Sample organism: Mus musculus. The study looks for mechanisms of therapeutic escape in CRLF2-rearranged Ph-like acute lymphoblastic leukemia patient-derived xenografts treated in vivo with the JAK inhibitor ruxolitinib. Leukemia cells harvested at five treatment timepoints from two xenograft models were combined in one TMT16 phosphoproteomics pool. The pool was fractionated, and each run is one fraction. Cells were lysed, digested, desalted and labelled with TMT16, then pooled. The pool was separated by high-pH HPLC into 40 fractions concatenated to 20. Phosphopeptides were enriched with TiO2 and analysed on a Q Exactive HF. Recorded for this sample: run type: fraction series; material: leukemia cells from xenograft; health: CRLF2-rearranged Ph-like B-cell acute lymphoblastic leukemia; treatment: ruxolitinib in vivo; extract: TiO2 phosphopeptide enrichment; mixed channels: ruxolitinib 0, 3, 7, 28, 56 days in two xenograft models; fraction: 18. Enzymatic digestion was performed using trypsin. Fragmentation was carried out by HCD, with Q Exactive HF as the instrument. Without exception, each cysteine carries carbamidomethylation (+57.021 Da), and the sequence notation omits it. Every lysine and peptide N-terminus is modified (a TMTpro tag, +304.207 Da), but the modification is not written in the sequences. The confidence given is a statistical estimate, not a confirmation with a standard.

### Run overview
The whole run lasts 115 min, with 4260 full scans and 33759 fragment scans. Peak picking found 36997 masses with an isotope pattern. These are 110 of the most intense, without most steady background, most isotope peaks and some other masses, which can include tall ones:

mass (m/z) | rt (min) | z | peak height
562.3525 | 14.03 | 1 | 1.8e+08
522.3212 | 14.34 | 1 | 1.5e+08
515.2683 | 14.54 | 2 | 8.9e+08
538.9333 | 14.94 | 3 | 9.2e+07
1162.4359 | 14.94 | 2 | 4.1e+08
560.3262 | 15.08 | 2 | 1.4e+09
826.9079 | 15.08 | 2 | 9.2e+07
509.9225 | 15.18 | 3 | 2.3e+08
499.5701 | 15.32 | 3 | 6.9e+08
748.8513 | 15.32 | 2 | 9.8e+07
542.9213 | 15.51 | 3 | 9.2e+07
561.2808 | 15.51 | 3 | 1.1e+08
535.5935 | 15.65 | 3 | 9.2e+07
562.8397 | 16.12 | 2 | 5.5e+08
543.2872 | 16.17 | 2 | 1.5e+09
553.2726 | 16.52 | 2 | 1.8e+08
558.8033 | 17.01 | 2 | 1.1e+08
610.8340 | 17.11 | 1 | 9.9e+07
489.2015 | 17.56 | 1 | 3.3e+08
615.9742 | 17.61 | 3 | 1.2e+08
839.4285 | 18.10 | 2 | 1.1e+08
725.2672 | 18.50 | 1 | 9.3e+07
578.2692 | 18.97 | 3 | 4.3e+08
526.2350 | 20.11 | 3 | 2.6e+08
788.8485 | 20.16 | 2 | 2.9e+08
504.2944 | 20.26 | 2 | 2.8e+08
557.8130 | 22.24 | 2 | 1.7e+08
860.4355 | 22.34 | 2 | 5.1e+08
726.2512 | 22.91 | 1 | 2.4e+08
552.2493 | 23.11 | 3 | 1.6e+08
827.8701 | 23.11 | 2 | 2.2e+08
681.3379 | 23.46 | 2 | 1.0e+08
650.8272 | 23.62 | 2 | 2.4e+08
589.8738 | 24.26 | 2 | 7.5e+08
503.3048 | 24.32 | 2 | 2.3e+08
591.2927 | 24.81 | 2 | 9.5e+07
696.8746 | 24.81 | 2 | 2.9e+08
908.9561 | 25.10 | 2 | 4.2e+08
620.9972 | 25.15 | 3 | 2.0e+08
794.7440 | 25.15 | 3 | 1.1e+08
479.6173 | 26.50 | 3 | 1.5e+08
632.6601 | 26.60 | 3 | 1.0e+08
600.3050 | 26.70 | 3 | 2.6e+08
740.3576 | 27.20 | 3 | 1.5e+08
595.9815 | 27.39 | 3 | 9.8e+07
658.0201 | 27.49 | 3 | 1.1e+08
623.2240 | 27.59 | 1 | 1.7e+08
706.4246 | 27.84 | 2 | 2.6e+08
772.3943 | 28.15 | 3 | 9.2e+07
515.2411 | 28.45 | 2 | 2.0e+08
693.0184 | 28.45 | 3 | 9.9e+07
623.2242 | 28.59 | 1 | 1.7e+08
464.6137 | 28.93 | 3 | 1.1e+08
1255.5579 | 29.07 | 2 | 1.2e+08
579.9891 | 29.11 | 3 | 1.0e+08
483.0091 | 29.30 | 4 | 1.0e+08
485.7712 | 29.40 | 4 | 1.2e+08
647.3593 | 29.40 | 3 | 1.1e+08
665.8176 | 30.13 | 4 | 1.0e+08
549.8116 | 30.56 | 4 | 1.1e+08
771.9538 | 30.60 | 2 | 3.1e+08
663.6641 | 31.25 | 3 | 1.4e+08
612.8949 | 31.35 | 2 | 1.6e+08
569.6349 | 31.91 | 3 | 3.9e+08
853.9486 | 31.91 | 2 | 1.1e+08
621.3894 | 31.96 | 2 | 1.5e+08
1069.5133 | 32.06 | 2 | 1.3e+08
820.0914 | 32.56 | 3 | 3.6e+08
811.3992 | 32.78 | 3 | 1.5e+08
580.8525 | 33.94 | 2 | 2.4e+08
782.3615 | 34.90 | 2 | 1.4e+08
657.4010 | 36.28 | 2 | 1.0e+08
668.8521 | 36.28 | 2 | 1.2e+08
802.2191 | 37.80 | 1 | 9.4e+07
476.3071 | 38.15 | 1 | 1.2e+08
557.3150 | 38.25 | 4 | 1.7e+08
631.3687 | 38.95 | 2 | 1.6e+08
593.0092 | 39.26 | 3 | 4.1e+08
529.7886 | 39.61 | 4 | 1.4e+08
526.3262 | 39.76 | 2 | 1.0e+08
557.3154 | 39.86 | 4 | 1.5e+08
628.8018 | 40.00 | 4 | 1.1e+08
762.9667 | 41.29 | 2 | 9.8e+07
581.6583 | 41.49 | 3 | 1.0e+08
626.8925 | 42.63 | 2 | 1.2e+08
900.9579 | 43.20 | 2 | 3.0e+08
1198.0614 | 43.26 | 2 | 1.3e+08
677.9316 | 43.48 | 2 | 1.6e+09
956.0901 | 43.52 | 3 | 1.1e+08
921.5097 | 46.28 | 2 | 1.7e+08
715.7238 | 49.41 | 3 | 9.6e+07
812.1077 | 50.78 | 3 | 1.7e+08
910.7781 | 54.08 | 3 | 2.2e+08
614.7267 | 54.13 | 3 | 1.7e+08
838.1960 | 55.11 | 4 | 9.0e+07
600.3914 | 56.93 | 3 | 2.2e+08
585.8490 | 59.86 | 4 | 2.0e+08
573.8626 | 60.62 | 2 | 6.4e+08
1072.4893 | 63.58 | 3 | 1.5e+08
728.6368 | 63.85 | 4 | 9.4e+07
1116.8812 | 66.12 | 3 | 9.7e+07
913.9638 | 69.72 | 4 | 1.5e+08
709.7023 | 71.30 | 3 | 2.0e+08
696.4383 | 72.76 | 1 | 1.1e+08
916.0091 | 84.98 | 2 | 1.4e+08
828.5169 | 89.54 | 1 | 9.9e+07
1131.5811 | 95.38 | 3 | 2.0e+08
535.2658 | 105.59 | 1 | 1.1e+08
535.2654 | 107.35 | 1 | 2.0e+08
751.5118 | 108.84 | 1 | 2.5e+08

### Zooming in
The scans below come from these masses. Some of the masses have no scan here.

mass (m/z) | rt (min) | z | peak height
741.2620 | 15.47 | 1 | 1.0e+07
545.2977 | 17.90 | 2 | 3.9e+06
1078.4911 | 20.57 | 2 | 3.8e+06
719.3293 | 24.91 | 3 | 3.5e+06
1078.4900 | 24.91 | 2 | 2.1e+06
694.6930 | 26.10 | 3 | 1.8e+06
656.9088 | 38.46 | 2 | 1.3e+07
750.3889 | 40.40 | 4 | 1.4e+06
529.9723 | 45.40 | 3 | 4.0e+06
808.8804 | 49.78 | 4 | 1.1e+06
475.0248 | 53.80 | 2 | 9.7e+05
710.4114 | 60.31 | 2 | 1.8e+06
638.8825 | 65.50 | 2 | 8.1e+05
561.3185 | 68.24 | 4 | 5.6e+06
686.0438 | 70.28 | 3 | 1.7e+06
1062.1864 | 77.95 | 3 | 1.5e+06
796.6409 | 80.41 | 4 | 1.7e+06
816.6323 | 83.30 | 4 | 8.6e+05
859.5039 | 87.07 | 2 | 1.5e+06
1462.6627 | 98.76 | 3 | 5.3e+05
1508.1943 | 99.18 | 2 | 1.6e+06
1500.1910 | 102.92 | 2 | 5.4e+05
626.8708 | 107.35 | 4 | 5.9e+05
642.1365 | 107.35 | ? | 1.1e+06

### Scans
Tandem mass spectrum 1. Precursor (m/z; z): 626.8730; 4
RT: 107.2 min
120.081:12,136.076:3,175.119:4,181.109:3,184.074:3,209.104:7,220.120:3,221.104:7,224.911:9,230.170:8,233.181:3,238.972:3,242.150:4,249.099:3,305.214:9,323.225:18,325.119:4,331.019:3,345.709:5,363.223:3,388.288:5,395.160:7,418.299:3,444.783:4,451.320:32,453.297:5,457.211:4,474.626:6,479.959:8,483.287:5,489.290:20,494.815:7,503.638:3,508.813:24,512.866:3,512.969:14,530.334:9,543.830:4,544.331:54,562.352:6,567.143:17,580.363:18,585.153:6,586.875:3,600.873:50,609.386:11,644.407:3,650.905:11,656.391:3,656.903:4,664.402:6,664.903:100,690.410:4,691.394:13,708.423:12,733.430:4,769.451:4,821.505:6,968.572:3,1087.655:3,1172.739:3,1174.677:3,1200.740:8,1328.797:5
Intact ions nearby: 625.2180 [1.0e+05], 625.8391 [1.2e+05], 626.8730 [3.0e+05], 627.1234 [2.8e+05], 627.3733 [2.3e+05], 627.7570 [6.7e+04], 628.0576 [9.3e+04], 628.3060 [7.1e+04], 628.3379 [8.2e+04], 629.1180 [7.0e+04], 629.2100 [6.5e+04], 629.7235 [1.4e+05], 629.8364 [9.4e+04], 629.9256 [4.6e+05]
Peak labels: 120.081: F immonium, 181.109: internal HA-CO, 209.104: internal HA, 242.150: internal LQ, 305.214: whole tag, 345.709: y3-H2O²⁺, 444.783: b5²⁺, 451.320: y1, 489.290: b10³⁺, 508.813: b6²⁺, 512.969: b11³⁺, 544.331: b7²⁺, 562.352: y2-H2O, 580.363: y2, 600.873: b8²⁺, 644.407: b3-NH3, 656.391: b9-NH3²⁺, 664.903: b9²⁺, 690.410: y3-H2O, 691.394: y3-NH3, 708.423: y3, 733.430: b10²⁺, 821.505: y4, 968.572: y5, 1087.655: b7, 1172.739: a8, 1200.740: b8, 1328.797: b9
Shortlist:
1. RISINQALQHAFIQEK (99%)

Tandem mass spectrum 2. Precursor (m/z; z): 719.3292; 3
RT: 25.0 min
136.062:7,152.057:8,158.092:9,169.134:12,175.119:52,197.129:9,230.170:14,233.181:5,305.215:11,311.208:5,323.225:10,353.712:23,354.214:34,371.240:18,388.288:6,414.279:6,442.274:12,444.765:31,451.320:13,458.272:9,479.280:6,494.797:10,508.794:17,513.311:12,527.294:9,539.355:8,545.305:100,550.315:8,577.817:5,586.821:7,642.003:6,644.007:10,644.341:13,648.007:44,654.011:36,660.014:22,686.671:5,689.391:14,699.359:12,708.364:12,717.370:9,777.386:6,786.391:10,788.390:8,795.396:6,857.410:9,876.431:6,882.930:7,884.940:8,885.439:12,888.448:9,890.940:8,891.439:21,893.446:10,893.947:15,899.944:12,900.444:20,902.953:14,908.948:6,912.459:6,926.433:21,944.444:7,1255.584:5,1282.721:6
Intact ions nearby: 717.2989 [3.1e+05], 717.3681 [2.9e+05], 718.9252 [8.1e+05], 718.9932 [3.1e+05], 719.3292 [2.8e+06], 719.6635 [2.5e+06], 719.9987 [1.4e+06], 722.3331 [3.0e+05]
Peak labels: 158.092: y1-NH3, 169.134: internal PV-CO, 175.119: y1, 197.129: internal PV, 305.215: whole tag, 353.712: b4²⁺, 354.214: y3-NH3, 371.240: y3, 444.765: b6-H3PO4²⁺, 458.272: y4, 479.280: b2, 508.794: b7-H3PO4²⁺, 527.294: y5-H2O, 545.305: y5, 550.315: b3, 686.671: parent-H3PO4³⁺, 689.391: b4-NH3, 788.390: y7, 857.410: y8-H3PO4, 944.444: y9-H3PO4
Shortlist:
1. SSARLS[+79.9663]QSS[+79.9663]QDSSPVR (85%)
2. SSARLS[+79.9663]QS[+79.9663]SQDSSPVR (10%)
The site of the modification is ambiguous.

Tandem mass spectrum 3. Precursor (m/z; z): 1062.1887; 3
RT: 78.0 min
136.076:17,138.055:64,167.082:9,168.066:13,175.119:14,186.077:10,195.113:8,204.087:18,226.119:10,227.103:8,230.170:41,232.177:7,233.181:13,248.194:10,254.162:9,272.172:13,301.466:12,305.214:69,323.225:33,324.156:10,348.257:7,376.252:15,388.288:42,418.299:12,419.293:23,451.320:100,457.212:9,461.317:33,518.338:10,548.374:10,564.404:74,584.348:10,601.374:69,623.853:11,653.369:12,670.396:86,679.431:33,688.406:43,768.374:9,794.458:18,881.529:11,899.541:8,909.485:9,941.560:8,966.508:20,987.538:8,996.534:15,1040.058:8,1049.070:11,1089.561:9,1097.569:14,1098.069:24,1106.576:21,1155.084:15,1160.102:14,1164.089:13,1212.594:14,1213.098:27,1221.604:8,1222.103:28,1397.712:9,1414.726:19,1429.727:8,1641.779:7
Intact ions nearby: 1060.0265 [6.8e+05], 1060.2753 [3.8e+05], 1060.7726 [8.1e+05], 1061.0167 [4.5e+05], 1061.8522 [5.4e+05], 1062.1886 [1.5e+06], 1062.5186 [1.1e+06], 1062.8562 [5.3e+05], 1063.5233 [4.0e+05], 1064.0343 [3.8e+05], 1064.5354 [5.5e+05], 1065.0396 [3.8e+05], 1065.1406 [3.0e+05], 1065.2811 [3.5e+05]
Peak labels: 136.076: Y immonium, 305.214: whole tag, 324.156: internal PPE, 451.320: y1, 461.317: b1, 518.338: b2, 564.404: y2, 601.374: b3-H2O, 679.431: y3, 688.406: b4-H3PO4, 768.374: b4-H2O, 794.458: y4, 909.485: y5, 941.560: b6-H3PO4, 966.508: y6
Shortlist:
1. RGTS[+79.9663]PRPPEGGLGYS[+79.9663]QLGDDDLK picked at isotope +1 (60%)
2. RGTS[+79.9663]PRPPEGGLGY[+79.9663]SQLGDDDLK picked at isotope +1 (20%)
The site of the modification is ambiguous.

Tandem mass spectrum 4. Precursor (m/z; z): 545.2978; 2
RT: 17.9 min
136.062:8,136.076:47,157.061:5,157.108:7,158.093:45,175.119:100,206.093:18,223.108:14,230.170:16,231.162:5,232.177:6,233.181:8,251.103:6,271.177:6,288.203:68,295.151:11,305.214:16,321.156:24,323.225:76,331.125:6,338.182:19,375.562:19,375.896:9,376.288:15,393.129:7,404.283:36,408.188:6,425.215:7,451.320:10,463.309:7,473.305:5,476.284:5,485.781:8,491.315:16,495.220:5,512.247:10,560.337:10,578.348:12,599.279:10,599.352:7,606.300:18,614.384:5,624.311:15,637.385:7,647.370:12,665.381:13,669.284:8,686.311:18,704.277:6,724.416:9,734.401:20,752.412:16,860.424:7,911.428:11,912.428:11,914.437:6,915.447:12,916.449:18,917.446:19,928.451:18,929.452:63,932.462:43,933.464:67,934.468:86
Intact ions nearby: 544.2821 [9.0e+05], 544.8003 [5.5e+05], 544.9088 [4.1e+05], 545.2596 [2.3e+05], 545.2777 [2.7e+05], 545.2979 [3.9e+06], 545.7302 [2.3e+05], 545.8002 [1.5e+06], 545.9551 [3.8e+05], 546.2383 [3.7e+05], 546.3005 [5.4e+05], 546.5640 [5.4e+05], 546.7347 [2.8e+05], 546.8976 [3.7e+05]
Peak labels: 136.076: Y immonium, 157.108: y1-H2O, 158.093: y1-NH3, 175.119: y1, 305.214: whole tag, 321.156: y2-NH3, 338.182: y2, 376.288: a1, 404.283: b1, 408.188: y3-NH3, 425.215: y3, 473.305: b2-H2O, 491.315: b2, 495.220: y4-NH3, 512.247: y4, 560.337: b3-H2O, 578.348: b3, 599.279: y5, 637.385: a4, 647.370: b4-H2O, 665.381: b4, 669.284: y6-NH3, 686.311: y6, 724.416: a5, 734.401: b5-H2O, 752.412: b5
Shortlist:
1. VSSSSYR (99%)

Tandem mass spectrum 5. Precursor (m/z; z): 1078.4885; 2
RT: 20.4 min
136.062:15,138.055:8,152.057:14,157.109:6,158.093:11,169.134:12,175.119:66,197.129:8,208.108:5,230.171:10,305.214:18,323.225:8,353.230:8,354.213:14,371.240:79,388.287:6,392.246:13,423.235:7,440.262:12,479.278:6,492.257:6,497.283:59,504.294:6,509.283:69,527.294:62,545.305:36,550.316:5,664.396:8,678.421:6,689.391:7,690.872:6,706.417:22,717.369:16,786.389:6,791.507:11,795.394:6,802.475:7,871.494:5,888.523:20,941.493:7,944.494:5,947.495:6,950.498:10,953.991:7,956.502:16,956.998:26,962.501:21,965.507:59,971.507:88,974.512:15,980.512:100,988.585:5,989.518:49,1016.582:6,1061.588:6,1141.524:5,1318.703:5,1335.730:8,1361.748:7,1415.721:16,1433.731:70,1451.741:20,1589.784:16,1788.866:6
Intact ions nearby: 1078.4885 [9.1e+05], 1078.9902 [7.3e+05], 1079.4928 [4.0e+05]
The same neutral mass as scan 2, at another charge, but 5 min earlier. A modification may sit on another residue here, which would move the fragments between the two sites. The peaks in common include scan 2's b2, b3, y1 and y3.
Peak labels: 157.109: y1-H2O, 158.093: y1-NH3, 175.119: y1, 305.214: whole tag, 353.230: y3-H2O, 354.213: y3-NH3, 371.240: y3, 392.246: b1, 440.262: y4-H3PO4, 479.278: b2, 527.294: y5-H3PO4, 550.316: b3, 678.421: a4, 689.391: b4-NH3, 706.417: b4, 717.369: b11-H3PO4²⁺, 802.475: b5-NH3, 888.523: b6-H3PO4, 1016.582: b7-H3PO4, 1318.703: b10-H3PO4, 1433.731: b11-H3PO4
Shortlist:
1. SSARLS[+79.9663]QSSQDSS[+79.9663]PVR (75%)
2. SSARLSQS[+79.9663]SQDSS[+79.9663]PVR (10%)
3. SSARLSQSS[+79.9663]QDSS[+79.9663]PVR (10%)
The site of the modification is ambiguous.

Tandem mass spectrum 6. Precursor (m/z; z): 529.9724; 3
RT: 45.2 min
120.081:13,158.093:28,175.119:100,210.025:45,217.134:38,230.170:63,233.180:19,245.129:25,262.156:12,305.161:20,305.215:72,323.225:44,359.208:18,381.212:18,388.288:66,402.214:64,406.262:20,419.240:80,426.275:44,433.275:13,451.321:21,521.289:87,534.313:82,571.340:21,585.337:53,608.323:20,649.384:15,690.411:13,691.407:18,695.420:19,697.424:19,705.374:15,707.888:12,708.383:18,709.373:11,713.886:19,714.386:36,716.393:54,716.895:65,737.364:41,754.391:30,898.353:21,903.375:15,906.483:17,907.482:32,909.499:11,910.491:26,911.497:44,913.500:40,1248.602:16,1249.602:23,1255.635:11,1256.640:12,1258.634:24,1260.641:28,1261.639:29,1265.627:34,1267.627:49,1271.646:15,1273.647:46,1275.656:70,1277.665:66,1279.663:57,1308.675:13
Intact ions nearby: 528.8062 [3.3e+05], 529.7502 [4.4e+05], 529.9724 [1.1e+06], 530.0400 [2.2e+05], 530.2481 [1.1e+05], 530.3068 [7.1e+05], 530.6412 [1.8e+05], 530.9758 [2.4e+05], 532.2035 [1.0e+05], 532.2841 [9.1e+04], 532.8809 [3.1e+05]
Peak labels: 120.081: F immonium, 158.093: y1-NH3, 175.119: y1, 305.161: y2-NH3, 305.215: whole tag, 402.214: y3-NH3, 406.262: b1, 419.240: y3, 426.275: y4²⁺, 521.289: b2, 534.313: y6²⁺, 585.337: b5²⁺, 608.323: b3, 649.384: internal SEK, 709.373: a4, 737.364: b4
Shortlist:
1. TDSEKPFR (99%)

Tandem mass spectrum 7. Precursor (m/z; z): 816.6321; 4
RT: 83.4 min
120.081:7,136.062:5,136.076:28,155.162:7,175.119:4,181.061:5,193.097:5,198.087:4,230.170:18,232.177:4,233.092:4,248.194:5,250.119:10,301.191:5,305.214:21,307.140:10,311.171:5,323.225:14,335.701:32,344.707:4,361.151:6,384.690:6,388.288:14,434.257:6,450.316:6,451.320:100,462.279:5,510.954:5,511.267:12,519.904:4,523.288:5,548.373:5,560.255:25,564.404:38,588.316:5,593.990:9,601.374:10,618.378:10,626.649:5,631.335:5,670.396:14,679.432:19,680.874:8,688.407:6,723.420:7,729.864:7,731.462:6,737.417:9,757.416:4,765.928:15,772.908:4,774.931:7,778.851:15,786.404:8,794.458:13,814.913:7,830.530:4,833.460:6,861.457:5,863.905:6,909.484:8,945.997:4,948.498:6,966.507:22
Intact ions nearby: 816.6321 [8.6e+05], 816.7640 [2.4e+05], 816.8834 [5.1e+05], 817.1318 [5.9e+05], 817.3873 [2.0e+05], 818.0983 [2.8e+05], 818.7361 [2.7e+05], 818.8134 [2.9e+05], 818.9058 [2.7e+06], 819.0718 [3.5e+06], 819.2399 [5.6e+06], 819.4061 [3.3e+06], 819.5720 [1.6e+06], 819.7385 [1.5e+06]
Peak labels: 136.076: Y immonium, 301.191: b3-H3PO4²⁺, 305.214: whole tag, 384.690: b4-H3PO4²⁺, 451.320: y1, 511.267: b6-H3PO4²⁺, 560.255: b6²⁺, 564.404: y2, 601.374: b3-H3PO4, 679.432: y3, 729.864: b11-H3PO4²⁺, 778.851: b11²⁺, 786.404: b12-H3PO4²⁺, 794.458: y4, 814.913: b13-H3PO4²⁺, 863.905: b13²⁺, 909.484: y5, 948.498: y6-H2O, 966.507: y6
Shortlist:
1. RGT[+79.9663]S[+79.9663]PRPPEGGLGYS[+79.9663]QLGDDDLK (60%)
2. RGT[+79.9663]S[+79.9663]PRPPEGGLGY[+79.9663]SQLGDDDLK (35%)
The site of the modification is ambiguous.

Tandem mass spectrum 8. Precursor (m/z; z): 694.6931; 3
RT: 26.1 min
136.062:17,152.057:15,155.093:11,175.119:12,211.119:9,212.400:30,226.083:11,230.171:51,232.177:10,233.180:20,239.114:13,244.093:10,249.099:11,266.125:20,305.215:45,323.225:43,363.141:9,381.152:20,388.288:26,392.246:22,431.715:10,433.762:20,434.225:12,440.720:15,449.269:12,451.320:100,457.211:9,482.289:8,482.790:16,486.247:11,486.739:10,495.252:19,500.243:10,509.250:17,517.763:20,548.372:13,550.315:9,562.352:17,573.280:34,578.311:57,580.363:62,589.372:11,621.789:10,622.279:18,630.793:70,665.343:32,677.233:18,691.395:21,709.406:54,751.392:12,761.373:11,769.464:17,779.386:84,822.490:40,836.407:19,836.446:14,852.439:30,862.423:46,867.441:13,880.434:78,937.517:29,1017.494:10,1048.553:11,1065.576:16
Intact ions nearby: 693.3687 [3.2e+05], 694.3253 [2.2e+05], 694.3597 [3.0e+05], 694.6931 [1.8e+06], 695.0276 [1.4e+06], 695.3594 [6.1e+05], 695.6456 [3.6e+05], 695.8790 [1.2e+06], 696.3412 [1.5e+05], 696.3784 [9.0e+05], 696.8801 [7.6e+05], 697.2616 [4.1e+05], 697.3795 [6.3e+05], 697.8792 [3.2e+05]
Peak labels: 211.119: internal TH-CO, 239.114: internal TH, 244.093: internal QD, 266.125: internal HQ, 305.215: whole tag, 381.152: internal HQD, 392.246: b1, 449.269: b2, 451.320: y1, 500.243: b7-H2O²⁺, 509.250: b7²⁺, 550.315: a3, 562.352: y2-H2O, 573.280: b8²⁺, 578.311: b3, 580.363: y2, 621.789: b9-H2O²⁺, 622.279: b9-NH3²⁺, 630.793: b9²⁺, 665.343: b4, 691.395: y3-H2O, 709.406: y3, 751.392: a5, 761.373: b5-H2O, 779.386: b5, 822.490: y4, 852.439: a6, 862.423: b6-H2O, 880.434: b6, 937.517: y5, 1017.494: b7, 1048.553: y6-NH3, 1065.576: y6
Shortlist:
1. SGESNTHQDIEEK (99%)

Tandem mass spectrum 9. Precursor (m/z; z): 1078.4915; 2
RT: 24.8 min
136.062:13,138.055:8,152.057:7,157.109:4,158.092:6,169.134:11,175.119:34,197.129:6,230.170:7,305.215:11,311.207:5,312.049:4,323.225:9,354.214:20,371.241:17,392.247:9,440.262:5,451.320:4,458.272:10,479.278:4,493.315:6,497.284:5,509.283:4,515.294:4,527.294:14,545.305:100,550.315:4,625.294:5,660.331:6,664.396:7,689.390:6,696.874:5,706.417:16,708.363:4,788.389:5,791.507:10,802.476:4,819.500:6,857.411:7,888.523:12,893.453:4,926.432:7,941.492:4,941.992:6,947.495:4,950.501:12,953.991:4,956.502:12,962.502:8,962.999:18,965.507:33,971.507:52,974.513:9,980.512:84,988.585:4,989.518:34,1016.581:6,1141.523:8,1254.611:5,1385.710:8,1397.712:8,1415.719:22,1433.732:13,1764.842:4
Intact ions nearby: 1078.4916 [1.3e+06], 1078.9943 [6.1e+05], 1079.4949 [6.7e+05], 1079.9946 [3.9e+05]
Same neutral mass as scan 2, at another charge and at about the same time. Shared peaks include that scan's b2, b3, y1, y3, y4, y5 and y7.
Peak labels: 157.109: y1-H2O, 158.092: y1-NH3, 175.119: y1, 305.215: whole tag, 354.214: y3-NH3, 371.241: y3, 392.247: b1, 440.262: y4-H2O, 458.272: y4, 479.278: b2, 527.294: y5-H2O, 545.305: y5, 550.315: b3, 660.331: y6, 689.390: b4-NH3, 706.417: b4, 788.389: y7, 791.507: a5, 802.476: b5-NH3, 819.500: b5, 857.411: y8-H3PO4, 888.523: b6-H3PO4, 1016.581: b7-H3PO4
Shortlist:
1. SSARLS[+79.9663]QSS[+79.9663]QDSSPVR (70%)
2. SSARLSQS[+79.9663]S[+79.9663]QDSSPVR (20%)
3. SSARLS[+79.9663]QS[+79.9663]SQDSSPVR (5%)
The site of the modification is ambiguous.

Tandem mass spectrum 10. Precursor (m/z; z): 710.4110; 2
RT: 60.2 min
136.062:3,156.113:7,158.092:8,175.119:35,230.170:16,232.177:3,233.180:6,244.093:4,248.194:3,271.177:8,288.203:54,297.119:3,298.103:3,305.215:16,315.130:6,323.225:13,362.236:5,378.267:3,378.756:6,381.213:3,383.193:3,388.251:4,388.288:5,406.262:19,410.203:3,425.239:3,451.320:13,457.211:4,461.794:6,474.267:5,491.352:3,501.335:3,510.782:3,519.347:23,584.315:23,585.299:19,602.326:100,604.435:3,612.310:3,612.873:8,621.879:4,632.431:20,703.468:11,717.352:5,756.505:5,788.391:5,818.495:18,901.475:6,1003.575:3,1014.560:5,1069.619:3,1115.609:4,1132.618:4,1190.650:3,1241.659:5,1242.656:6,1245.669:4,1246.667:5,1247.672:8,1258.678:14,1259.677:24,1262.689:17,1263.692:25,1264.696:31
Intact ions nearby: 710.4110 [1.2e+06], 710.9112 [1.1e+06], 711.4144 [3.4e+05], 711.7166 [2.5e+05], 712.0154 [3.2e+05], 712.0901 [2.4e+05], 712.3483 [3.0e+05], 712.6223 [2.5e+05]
Peak labels: 158.092: y1-NH3, 175.119: y1, 244.093: internal DQ, 271.177: y2-NH3, 288.203: y2, 305.215: whole tag, 315.130: internal ADQ, 378.267: a1, 406.262: b1, 474.267: y4, 491.352: a2, 501.335: b2-H2O, 519.347: b2, 584.315: y5-H2O, 585.299: y5-NH3, 602.326: y5, 604.435: a3, 632.431: b3, 703.468: b4, 717.352: y6, 788.391: y7, 818.495: b5, 901.475: y8, 1003.575: b7, 1014.560: y9, 1132.618: b8
Shortlist:
1. TLLADQGEIR (99%)

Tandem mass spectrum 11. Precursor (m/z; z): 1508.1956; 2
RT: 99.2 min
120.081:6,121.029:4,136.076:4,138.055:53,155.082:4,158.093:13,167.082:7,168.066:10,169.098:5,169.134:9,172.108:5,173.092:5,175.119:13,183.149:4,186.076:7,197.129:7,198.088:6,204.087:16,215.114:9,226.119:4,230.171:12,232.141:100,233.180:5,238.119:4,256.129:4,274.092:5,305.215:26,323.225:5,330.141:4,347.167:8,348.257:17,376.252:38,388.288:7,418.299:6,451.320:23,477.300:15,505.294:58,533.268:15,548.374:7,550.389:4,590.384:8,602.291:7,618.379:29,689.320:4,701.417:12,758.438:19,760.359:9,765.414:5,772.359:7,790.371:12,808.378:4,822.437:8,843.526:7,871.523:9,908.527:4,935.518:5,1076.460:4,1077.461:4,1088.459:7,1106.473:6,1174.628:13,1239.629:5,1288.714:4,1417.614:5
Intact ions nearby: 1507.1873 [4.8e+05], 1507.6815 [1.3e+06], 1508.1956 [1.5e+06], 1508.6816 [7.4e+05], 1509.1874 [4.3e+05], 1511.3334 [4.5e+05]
Peak labels: 120.081: F immonium, 158.093: y1-NH3, 169.134: internal PV-CO, 175.119: y1, 197.129: internal PV, 215.114: y2-NH3, 232.141: y2, 305.215: whole tag, 330.141: y3-NH3, 347.167: y3, 348.257: a1, 376.252: b1, 477.300: a2, 505.294: b2, 533.268: y5, 590.384: a3, 602.291: y6-H3PO4, 618.379: b3, 689.320: y7-H3PO4, 701.417: b4-CH4SO, 758.438: b5-CH4SO, 765.414: b4, 790.371: y8-H3PO4, 822.437: b5, 871.523: b6-CH4SO, 935.518: b6, 1106.473: y11-H3PO4, 1174.628: b9-CH4SO, 1417.614: y14-H3PO4
Shortlist:
1. AELM[+15.9949]GISTDIFPVDNSDTSS[+79.9663]SVDGR picked at isotope +2 (90%)
2. AELM[+15.9949]GISTDIFPVDNSDTS[+79.9663]SSVDGR picked at isotope +2 (5%)
The site of the modification is ambiguous.

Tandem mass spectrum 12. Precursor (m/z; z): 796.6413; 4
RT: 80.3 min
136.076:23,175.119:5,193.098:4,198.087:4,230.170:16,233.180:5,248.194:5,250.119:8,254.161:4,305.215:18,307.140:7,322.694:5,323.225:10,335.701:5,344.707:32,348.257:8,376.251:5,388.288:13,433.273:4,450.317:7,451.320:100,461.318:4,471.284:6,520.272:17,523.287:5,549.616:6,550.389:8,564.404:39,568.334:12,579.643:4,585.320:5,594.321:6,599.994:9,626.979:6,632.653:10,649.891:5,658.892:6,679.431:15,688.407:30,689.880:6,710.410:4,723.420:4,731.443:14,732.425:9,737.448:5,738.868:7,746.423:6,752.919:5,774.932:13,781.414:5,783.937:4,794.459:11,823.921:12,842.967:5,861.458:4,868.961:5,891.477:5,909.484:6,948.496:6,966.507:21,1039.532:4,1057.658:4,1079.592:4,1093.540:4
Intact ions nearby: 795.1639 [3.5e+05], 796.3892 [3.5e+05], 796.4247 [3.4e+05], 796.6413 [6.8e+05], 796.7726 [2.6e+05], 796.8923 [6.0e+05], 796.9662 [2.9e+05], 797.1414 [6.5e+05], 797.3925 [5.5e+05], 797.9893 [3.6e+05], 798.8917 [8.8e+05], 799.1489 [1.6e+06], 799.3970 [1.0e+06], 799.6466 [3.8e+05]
Peak labels: 136.076: Y immonium, 254.161: internal PR, 305.215: whole tag, 344.707: b4-H3PO4²⁺, 451.320: y1, 461.318: b1, 471.284: b6-H3PO4²⁺, 520.272: b6²⁺, 549.616: b13³⁺, 564.404: y2, 568.334: b8-H3PO4²⁺, 679.431: y3, 688.407: b4-H3PO4, 689.880: b11-H3PO4²⁺, 738.868: b11²⁺, 746.423: b12-H3PO4²⁺, 774.932: b13-H3PO4²⁺, 794.459: y4, 823.921: b13²⁺, 891.477: y5-H2O, 909.484: y5, 948.496: y6-H2O, 966.507: y6, 1039.532: b6, 1079.592: y7
Shortlist:
1. RGTS[+79.9663]PRPPEGGLGYS[+79.9663]QLGDDDLK (55%)
2. RGTS[+79.9663]PRPPEGGLGY[+79.9663]SQLGDDDLK (40%)
The site of the modification is ambiguous.

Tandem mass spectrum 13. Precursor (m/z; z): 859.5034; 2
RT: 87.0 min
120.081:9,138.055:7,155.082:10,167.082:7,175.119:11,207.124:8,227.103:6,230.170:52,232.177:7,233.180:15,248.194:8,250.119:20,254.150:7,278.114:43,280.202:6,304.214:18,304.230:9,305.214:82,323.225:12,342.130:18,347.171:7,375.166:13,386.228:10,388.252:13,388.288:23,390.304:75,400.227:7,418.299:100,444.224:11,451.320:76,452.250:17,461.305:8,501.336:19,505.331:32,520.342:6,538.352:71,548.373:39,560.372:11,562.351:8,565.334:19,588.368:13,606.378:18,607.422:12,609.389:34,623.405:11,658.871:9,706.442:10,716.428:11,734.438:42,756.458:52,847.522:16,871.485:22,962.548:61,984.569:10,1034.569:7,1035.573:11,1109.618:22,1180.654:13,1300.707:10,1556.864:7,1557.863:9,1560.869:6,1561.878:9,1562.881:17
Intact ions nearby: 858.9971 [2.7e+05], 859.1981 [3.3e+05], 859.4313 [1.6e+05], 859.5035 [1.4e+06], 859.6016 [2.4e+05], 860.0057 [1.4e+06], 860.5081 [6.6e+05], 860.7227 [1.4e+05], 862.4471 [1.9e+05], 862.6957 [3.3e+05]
Peak labels: 120.081: F immonium, 305.214: whole tag, 390.304: a1, 418.299: b1, 451.320: y1, 505.331: b2, 520.342: y2-H2O, 538.352: y2, 588.368: b3-H2O, 606.378: b3, 609.389: y3, 706.442: a4, 716.428: b4-H2O, 734.438: b4, 756.458: y4, 847.522: b5, 871.485: y5, 962.548: b6, 984.569: y6, 1109.618: b7, 1180.654: b8, 1300.707: y9
Shortlist:
1. ISTQLDFASK (99%)

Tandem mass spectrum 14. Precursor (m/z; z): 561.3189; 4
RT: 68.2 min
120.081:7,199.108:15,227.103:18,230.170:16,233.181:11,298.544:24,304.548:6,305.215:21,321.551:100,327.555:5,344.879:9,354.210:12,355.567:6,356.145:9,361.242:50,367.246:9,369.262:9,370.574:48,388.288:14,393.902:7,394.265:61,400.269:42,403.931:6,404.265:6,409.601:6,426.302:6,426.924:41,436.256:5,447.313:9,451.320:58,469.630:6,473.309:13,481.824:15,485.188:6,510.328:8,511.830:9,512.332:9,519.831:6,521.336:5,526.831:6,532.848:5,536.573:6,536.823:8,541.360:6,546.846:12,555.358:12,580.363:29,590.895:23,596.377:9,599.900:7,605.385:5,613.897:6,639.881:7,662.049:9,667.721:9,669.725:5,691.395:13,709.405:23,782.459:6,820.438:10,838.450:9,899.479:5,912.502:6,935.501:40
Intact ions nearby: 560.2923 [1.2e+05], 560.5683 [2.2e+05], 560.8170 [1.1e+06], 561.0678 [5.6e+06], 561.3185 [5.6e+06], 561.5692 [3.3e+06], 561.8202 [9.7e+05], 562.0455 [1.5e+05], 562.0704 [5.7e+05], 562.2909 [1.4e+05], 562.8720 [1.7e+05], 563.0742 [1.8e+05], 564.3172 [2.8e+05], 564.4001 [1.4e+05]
Peak labels: 120.081: F immonium, 298.544: b2³⁺, 305.215: whole tag, 354.210: b3³⁺, 356.145: internal PEE, 369.262: b1²⁺, 436.256: b5³⁺, 447.313: b2²⁺, 451.320: y1, 481.824: b3-H3PO4²⁺, 485.188: internal PEEE, 536.573: parent-H3PO4⁴⁺, 536.823: parent-H3PO4⁴⁺+i, 555.358: b4-H3PO4²⁺, 580.363: y2, 691.395: y3-H2O, 709.405: y3, 782.459: b8-H3PO4²⁺, 820.438: y4-H2O, 838.450: y4, 935.501: y5
Shortlist:
1. KRS[+79.9663]FVPEEEK picked at isotope +1 (99%)

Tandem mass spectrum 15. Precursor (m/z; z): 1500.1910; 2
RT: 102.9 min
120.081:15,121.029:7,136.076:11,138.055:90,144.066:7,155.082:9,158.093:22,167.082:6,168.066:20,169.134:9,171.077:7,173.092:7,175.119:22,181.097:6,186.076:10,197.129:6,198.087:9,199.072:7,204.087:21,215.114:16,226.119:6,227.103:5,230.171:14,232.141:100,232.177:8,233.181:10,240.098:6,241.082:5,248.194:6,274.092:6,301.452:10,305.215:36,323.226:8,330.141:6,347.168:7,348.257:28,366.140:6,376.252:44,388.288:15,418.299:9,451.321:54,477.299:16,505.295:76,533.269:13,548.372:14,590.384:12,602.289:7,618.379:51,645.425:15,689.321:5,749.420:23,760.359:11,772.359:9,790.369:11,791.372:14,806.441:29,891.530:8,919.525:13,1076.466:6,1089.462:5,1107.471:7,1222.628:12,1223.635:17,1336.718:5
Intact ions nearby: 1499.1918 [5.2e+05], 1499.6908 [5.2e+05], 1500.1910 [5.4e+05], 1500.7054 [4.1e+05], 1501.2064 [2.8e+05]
Peak labels: 120.081: F immonium, 158.093: y1-NH3, 169.134: internal PV-CO, 175.119: y1, 197.129: internal PV, 215.114: y2-NH3, 232.141: y2, 305.215: whole tag, 330.141: y3-NH3, 347.168: y3, 348.257: a1, 376.252: b1, 477.299: a2, 505.295: b2, 533.269: y5, 590.384: a3, 602.289: y6-H3PO4, 618.379: b3, 689.321: y7-H3PO4, 749.420: b4, 790.369: y8-H3PO4, 791.372: y8-H3PO4+i, 806.441: b5, 891.530: a6, 919.525: b6, 1222.628: b9, 1223.635: b9+i
Shortlist:
1. AELMGISTDIFPVDNSDTSS[+79.9663]SVDGR picked at isotope +2 (90%)
2. AELMGISTDIFPVDNSDTS[+79.9663]SSVDGR picked at isotope +2 (5%)
The site of the modification is ambiguous.

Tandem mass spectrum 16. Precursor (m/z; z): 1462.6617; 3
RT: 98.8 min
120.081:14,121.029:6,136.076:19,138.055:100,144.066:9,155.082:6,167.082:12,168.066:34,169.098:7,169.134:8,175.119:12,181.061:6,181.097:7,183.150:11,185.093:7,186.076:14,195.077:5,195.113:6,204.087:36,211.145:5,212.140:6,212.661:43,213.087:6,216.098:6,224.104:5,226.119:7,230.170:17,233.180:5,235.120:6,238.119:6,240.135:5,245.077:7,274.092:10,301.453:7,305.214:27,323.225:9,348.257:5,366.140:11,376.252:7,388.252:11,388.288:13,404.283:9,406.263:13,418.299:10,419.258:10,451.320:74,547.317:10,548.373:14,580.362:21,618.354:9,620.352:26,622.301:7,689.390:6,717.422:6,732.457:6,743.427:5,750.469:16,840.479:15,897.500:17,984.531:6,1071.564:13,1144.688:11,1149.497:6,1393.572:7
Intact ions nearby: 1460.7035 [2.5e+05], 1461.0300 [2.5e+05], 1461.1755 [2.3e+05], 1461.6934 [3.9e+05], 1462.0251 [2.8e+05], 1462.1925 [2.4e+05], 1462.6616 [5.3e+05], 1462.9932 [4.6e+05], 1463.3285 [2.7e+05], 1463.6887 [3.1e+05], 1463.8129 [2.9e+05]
Peak labels: 120.081: F immonium, 136.076: Y immonium, 216.098: internal AGS, 305.214: whole tag, 419.258: b1, 451.320: y1, 547.317: b2, 580.362: y2, 618.354: b3, 689.390: b4, 743.427: y3, 840.479: y4, 897.500: y5, 984.531: y6, 1071.564: y7, 1149.497: b8, 1393.572: b10
Shortlist:
1. NQAADDDDEDLNDTNYDEFNGYAGSLFSSGPYEK picked at isotope +1 (70%)
2. NQAADDDDEDLNDTNYDEFN[+0.9840]GYAGSLFSSGPYEK (15%)
Deamidation and a 13C precursor both add about 1 Da.

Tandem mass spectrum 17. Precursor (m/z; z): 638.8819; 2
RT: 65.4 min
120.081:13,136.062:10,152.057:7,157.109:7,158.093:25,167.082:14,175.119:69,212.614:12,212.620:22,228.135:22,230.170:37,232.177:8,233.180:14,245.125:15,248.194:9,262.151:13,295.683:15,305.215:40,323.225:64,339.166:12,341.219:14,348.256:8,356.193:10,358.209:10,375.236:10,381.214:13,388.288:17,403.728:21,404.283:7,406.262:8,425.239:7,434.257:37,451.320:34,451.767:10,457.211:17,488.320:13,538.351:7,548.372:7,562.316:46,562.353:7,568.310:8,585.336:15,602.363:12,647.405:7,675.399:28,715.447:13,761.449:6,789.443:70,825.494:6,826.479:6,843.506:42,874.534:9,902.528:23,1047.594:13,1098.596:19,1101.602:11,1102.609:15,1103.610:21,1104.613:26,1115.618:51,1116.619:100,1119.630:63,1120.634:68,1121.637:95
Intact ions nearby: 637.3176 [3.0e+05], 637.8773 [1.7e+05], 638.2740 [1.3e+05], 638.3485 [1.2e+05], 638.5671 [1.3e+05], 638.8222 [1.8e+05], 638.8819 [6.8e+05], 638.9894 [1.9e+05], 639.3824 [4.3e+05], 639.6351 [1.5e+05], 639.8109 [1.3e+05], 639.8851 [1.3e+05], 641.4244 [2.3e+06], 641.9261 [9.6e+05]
Peak labels: 157.109: y1-H2O, 158.093: y1-NH3, 175.119: y1, 245.125: y2-NH3, 262.151: y2, 305.215: whole tag, 341.219: internal LNL, 356.193: internal QLN, 358.209: y3-NH3, 375.236: y3, 406.262: a1, 434.257: b1, 488.320: y4, 562.316: b2, 585.336: y5-NH3, 602.363: y5, 647.405: a3, 675.399: b3, 715.447: y6, 761.449: a4, 789.443: b4, 825.494: y7-H2O, 826.479: y7-NH3, 843.506: y7, 874.534: a5, 902.528: b5
Shortlist:
1. EQLNLLSR (99%)

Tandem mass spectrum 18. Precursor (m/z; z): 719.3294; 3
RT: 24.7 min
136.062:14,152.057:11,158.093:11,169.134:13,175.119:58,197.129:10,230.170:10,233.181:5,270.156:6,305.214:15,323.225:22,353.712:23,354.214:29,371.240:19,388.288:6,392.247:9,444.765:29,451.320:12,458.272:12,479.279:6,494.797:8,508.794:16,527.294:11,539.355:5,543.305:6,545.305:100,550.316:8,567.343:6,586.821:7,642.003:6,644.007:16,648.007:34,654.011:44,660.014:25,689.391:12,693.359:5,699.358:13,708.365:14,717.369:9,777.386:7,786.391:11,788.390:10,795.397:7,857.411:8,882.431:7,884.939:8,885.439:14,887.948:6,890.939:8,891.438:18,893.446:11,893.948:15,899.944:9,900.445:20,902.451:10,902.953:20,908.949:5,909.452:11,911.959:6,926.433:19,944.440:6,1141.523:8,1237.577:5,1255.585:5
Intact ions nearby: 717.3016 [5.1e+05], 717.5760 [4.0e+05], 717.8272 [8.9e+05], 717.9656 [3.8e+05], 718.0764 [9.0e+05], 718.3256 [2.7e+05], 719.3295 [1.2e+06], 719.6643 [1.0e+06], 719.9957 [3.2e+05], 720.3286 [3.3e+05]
Same precursor as scan 2 and at about the same time. Recurring here: that scan's b2, b3, b4²⁺, y1, y3, y4, y5 and y7.
Peak labels: 158.093: y1-NH3, 169.134: internal PV-CO, 175.119: y1, 197.129: internal PV, 305.214: whole tag, 353.712: b4²⁺, 354.214: y3-NH3, 371.240: y3, 392.247: b1, 444.765: b6-H3PO4²⁺, 458.272: y4, 479.279: b2, 508.794: b7-H3PO4²⁺, 527.294: y5-H2O, 545.305: y5, 550.316: b3, 689.391: b4-NH3, 788.390: y7, 857.411: y8-H3PO4, 944.440: y9-H3PO4
Shortlist:
1. SSARLS[+79.9663]QSS[+79.9663]QDSSPVR (85%)
2. SSARLS[+79.9663]QS[+79.9663]SQDSSPVR (10%)
The site of the modification is ambiguous.

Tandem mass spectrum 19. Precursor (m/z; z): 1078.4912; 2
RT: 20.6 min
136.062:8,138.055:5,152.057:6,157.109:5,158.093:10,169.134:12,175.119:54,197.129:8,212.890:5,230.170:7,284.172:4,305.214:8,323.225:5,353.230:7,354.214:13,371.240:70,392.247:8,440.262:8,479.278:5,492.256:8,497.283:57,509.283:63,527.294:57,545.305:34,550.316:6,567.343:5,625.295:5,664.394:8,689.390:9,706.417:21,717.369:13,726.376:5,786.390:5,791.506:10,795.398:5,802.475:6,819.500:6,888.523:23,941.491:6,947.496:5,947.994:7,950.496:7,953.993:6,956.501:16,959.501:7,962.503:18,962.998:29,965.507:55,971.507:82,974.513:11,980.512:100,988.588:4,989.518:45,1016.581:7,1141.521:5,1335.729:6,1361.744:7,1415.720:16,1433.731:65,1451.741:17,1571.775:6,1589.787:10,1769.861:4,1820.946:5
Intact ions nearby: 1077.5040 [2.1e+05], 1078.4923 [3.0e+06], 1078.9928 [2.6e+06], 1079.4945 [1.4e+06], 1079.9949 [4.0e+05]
Same neutral mass as scan 18, at another charge, but 4 min earlier. A modification may sit on another residue here, which would move the fragments between the two sites. Recurring here: scan 18's b1, b2, b3, y1 and y3.
Peak labels: 157.109: y1-H2O, 158.093: y1-NH3, 175.119: y1, 305.214: whole tag, 353.230: y3-H2O, 354.214: y3-NH3, 371.240: y3, 392.247: b1, 440.262: y4-H3PO4, 479.278: b2, 527.294: y5-H3PO4, 550.316: b3, 689.390: b4-NH3, 706.417: b4, 717.369: b11-H3PO4²⁺, 791.506: a5, 802.475: b5-NH3, 819.500: b5, 888.523: b6-H3PO4, 1016.581: b7-H3PO4, 1433.731: b11-H3PO4
Shortlist:
1. SSARLS[+79.9663]QSSQDSS[+79.9663]PVR (70%)
2. SSARLSQSS[+79.9663]QDSS[+79.9663]PVR (15%)
3. SSARLSQS[+79.9663]SQDSS[+79.9663]PVR (10%)
The site of the modification is ambiguous.

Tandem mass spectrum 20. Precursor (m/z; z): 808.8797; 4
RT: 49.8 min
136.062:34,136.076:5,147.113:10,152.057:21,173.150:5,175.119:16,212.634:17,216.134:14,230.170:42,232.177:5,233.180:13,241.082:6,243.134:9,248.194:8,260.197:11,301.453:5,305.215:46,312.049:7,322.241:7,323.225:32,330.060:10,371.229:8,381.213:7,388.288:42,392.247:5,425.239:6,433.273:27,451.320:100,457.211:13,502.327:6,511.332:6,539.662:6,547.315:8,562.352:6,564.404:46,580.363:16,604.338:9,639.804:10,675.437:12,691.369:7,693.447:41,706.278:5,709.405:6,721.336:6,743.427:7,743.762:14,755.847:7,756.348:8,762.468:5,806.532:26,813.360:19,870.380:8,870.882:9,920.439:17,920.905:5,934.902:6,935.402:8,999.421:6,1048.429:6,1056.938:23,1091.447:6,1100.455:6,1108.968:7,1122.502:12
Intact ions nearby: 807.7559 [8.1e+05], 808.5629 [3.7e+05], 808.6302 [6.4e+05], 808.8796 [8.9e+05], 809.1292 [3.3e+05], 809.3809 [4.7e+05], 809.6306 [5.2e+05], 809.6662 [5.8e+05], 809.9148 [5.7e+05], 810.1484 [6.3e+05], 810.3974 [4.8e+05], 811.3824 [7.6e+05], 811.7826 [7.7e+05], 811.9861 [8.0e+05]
Peak labels: nothing assigned
Shortlist: unassigned

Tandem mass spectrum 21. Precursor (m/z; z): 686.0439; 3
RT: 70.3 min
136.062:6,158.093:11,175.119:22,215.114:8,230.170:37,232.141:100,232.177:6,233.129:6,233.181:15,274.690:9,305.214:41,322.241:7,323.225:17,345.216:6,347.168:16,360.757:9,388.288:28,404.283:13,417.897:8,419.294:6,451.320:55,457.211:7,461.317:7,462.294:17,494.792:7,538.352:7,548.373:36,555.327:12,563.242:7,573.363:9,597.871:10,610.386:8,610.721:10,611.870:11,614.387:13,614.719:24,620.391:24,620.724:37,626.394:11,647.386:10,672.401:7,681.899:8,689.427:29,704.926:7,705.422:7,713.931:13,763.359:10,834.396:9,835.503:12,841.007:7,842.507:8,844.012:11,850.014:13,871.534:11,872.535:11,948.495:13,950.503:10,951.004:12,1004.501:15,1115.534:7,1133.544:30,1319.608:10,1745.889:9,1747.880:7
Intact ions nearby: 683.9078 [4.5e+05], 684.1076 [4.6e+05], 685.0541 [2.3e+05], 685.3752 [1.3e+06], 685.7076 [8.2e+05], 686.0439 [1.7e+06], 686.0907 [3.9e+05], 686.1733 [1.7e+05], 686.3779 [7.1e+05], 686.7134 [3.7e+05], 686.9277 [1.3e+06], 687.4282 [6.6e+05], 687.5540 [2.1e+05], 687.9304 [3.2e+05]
Peak labels: 158.093: y1-NH3, 175.119: y1, 215.114: y2-NH3, 232.141: y2, 305.214: whole tag, 347.168: y3, 462.294: b3²⁺, 555.327: b5²⁺, 563.242: y5, 611.870: b6²⁺, 647.386: b7²⁺, 681.899: b8-H2O²⁺, 763.359: y7, 834.396: y8, 1004.501: y10, 1115.534: y11-H2O, 1133.544: y11, 1319.608: y13
Shortlist:
1. KADEGLASLSEDGR (99%)

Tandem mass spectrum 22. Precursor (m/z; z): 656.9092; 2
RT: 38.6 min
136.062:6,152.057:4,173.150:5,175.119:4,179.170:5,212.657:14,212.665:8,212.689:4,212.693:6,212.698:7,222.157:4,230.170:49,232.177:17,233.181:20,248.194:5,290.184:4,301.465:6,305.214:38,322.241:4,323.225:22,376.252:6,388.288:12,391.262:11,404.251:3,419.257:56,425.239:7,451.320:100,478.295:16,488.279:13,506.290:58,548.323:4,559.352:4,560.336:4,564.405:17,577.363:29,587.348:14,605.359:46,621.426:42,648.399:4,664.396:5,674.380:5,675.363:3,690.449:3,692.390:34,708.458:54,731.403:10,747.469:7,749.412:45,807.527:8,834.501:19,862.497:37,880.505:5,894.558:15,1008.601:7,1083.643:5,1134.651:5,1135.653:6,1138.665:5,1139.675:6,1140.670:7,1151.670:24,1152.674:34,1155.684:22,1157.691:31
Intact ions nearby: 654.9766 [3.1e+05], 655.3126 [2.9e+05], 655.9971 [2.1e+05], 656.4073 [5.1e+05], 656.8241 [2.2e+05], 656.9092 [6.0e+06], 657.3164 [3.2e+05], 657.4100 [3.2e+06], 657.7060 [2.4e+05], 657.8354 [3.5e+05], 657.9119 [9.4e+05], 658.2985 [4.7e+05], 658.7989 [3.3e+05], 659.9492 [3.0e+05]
Peak labels: 305.214: whole tag, 391.262: a1, 419.257: b1, 451.320: y1, 478.295: a2, 488.279: b2-H2O, 506.290: b2, 564.405: y2, 577.363: a3, 587.348: b3-H2O, 605.359: b3, 621.426: y3, 648.399: parent-NH3²⁺, 664.396: a4, 674.380: b4-H2O, 675.363: b4-NH3, 690.449: y4-H2O, 692.390: b4, 708.458: y4, 731.403: b5-H2O, 749.412: b5, 807.527: y5, 834.501: a6, 862.497: b6, 894.558: y6
Shortlist:
1. NSVSGIK (99%)

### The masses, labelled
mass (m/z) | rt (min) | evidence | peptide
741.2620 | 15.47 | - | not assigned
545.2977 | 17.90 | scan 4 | VSSSSYR
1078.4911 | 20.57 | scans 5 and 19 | SSARLS[+79.9663]QSSQDSS[+79.9663]PVR (site uncertain)
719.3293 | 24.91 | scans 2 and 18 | SSARLS[+79.9663]QSS[+79.9663]QDSSPVR (site uncertain)
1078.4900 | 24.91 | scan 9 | SSARLS[+79.9663]QSS[+79.9663]QDSSPVR (site uncertain)
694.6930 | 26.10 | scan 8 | SGESNTHQDIEEK
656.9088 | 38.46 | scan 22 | NSVSGIK
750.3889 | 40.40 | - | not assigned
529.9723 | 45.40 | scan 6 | TDSEKPFR
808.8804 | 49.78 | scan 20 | not assigned
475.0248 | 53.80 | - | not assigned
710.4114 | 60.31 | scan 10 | TLLADQGEIR
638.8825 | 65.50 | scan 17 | EQLNLLSR
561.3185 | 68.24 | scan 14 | KRS[+79.9663]FVPEEEK picked at isotope +1
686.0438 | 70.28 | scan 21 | KADEGLASLSEDGR
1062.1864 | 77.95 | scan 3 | RGTS[+79.9663]PRPPEGGLGYS[+79.9663]QLGDDDLK picked at isotope +1 (uncertain)
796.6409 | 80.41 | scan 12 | RGTS[+79.9663]PRPPEGGLGYS[+79.9663]QLGDDDLK (site uncertain)
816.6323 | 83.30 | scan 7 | RGT[+79.9663]S[+79.9663]PRPPEGGLGYS[+79.9663]QLGDDDLK (site uncertain)
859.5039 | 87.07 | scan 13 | ISTQLDFASK
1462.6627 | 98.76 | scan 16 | NQAADDDDEDLNDTNYDEFNGYAGSLFSSGPYEK picked at isotope +1 (uncertain)
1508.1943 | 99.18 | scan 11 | AELM[+15.9949]GISTDIFPVDNSDTSS[+79.9663]SVDGR picked at isotope +2 (site uncertain)
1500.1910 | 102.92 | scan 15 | AELMGISTDIFPVDNSDTSS[+79.9663]SVDGR picked at isotope +2 (site uncertain)
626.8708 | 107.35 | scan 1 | RISINQALQHAFIQEK
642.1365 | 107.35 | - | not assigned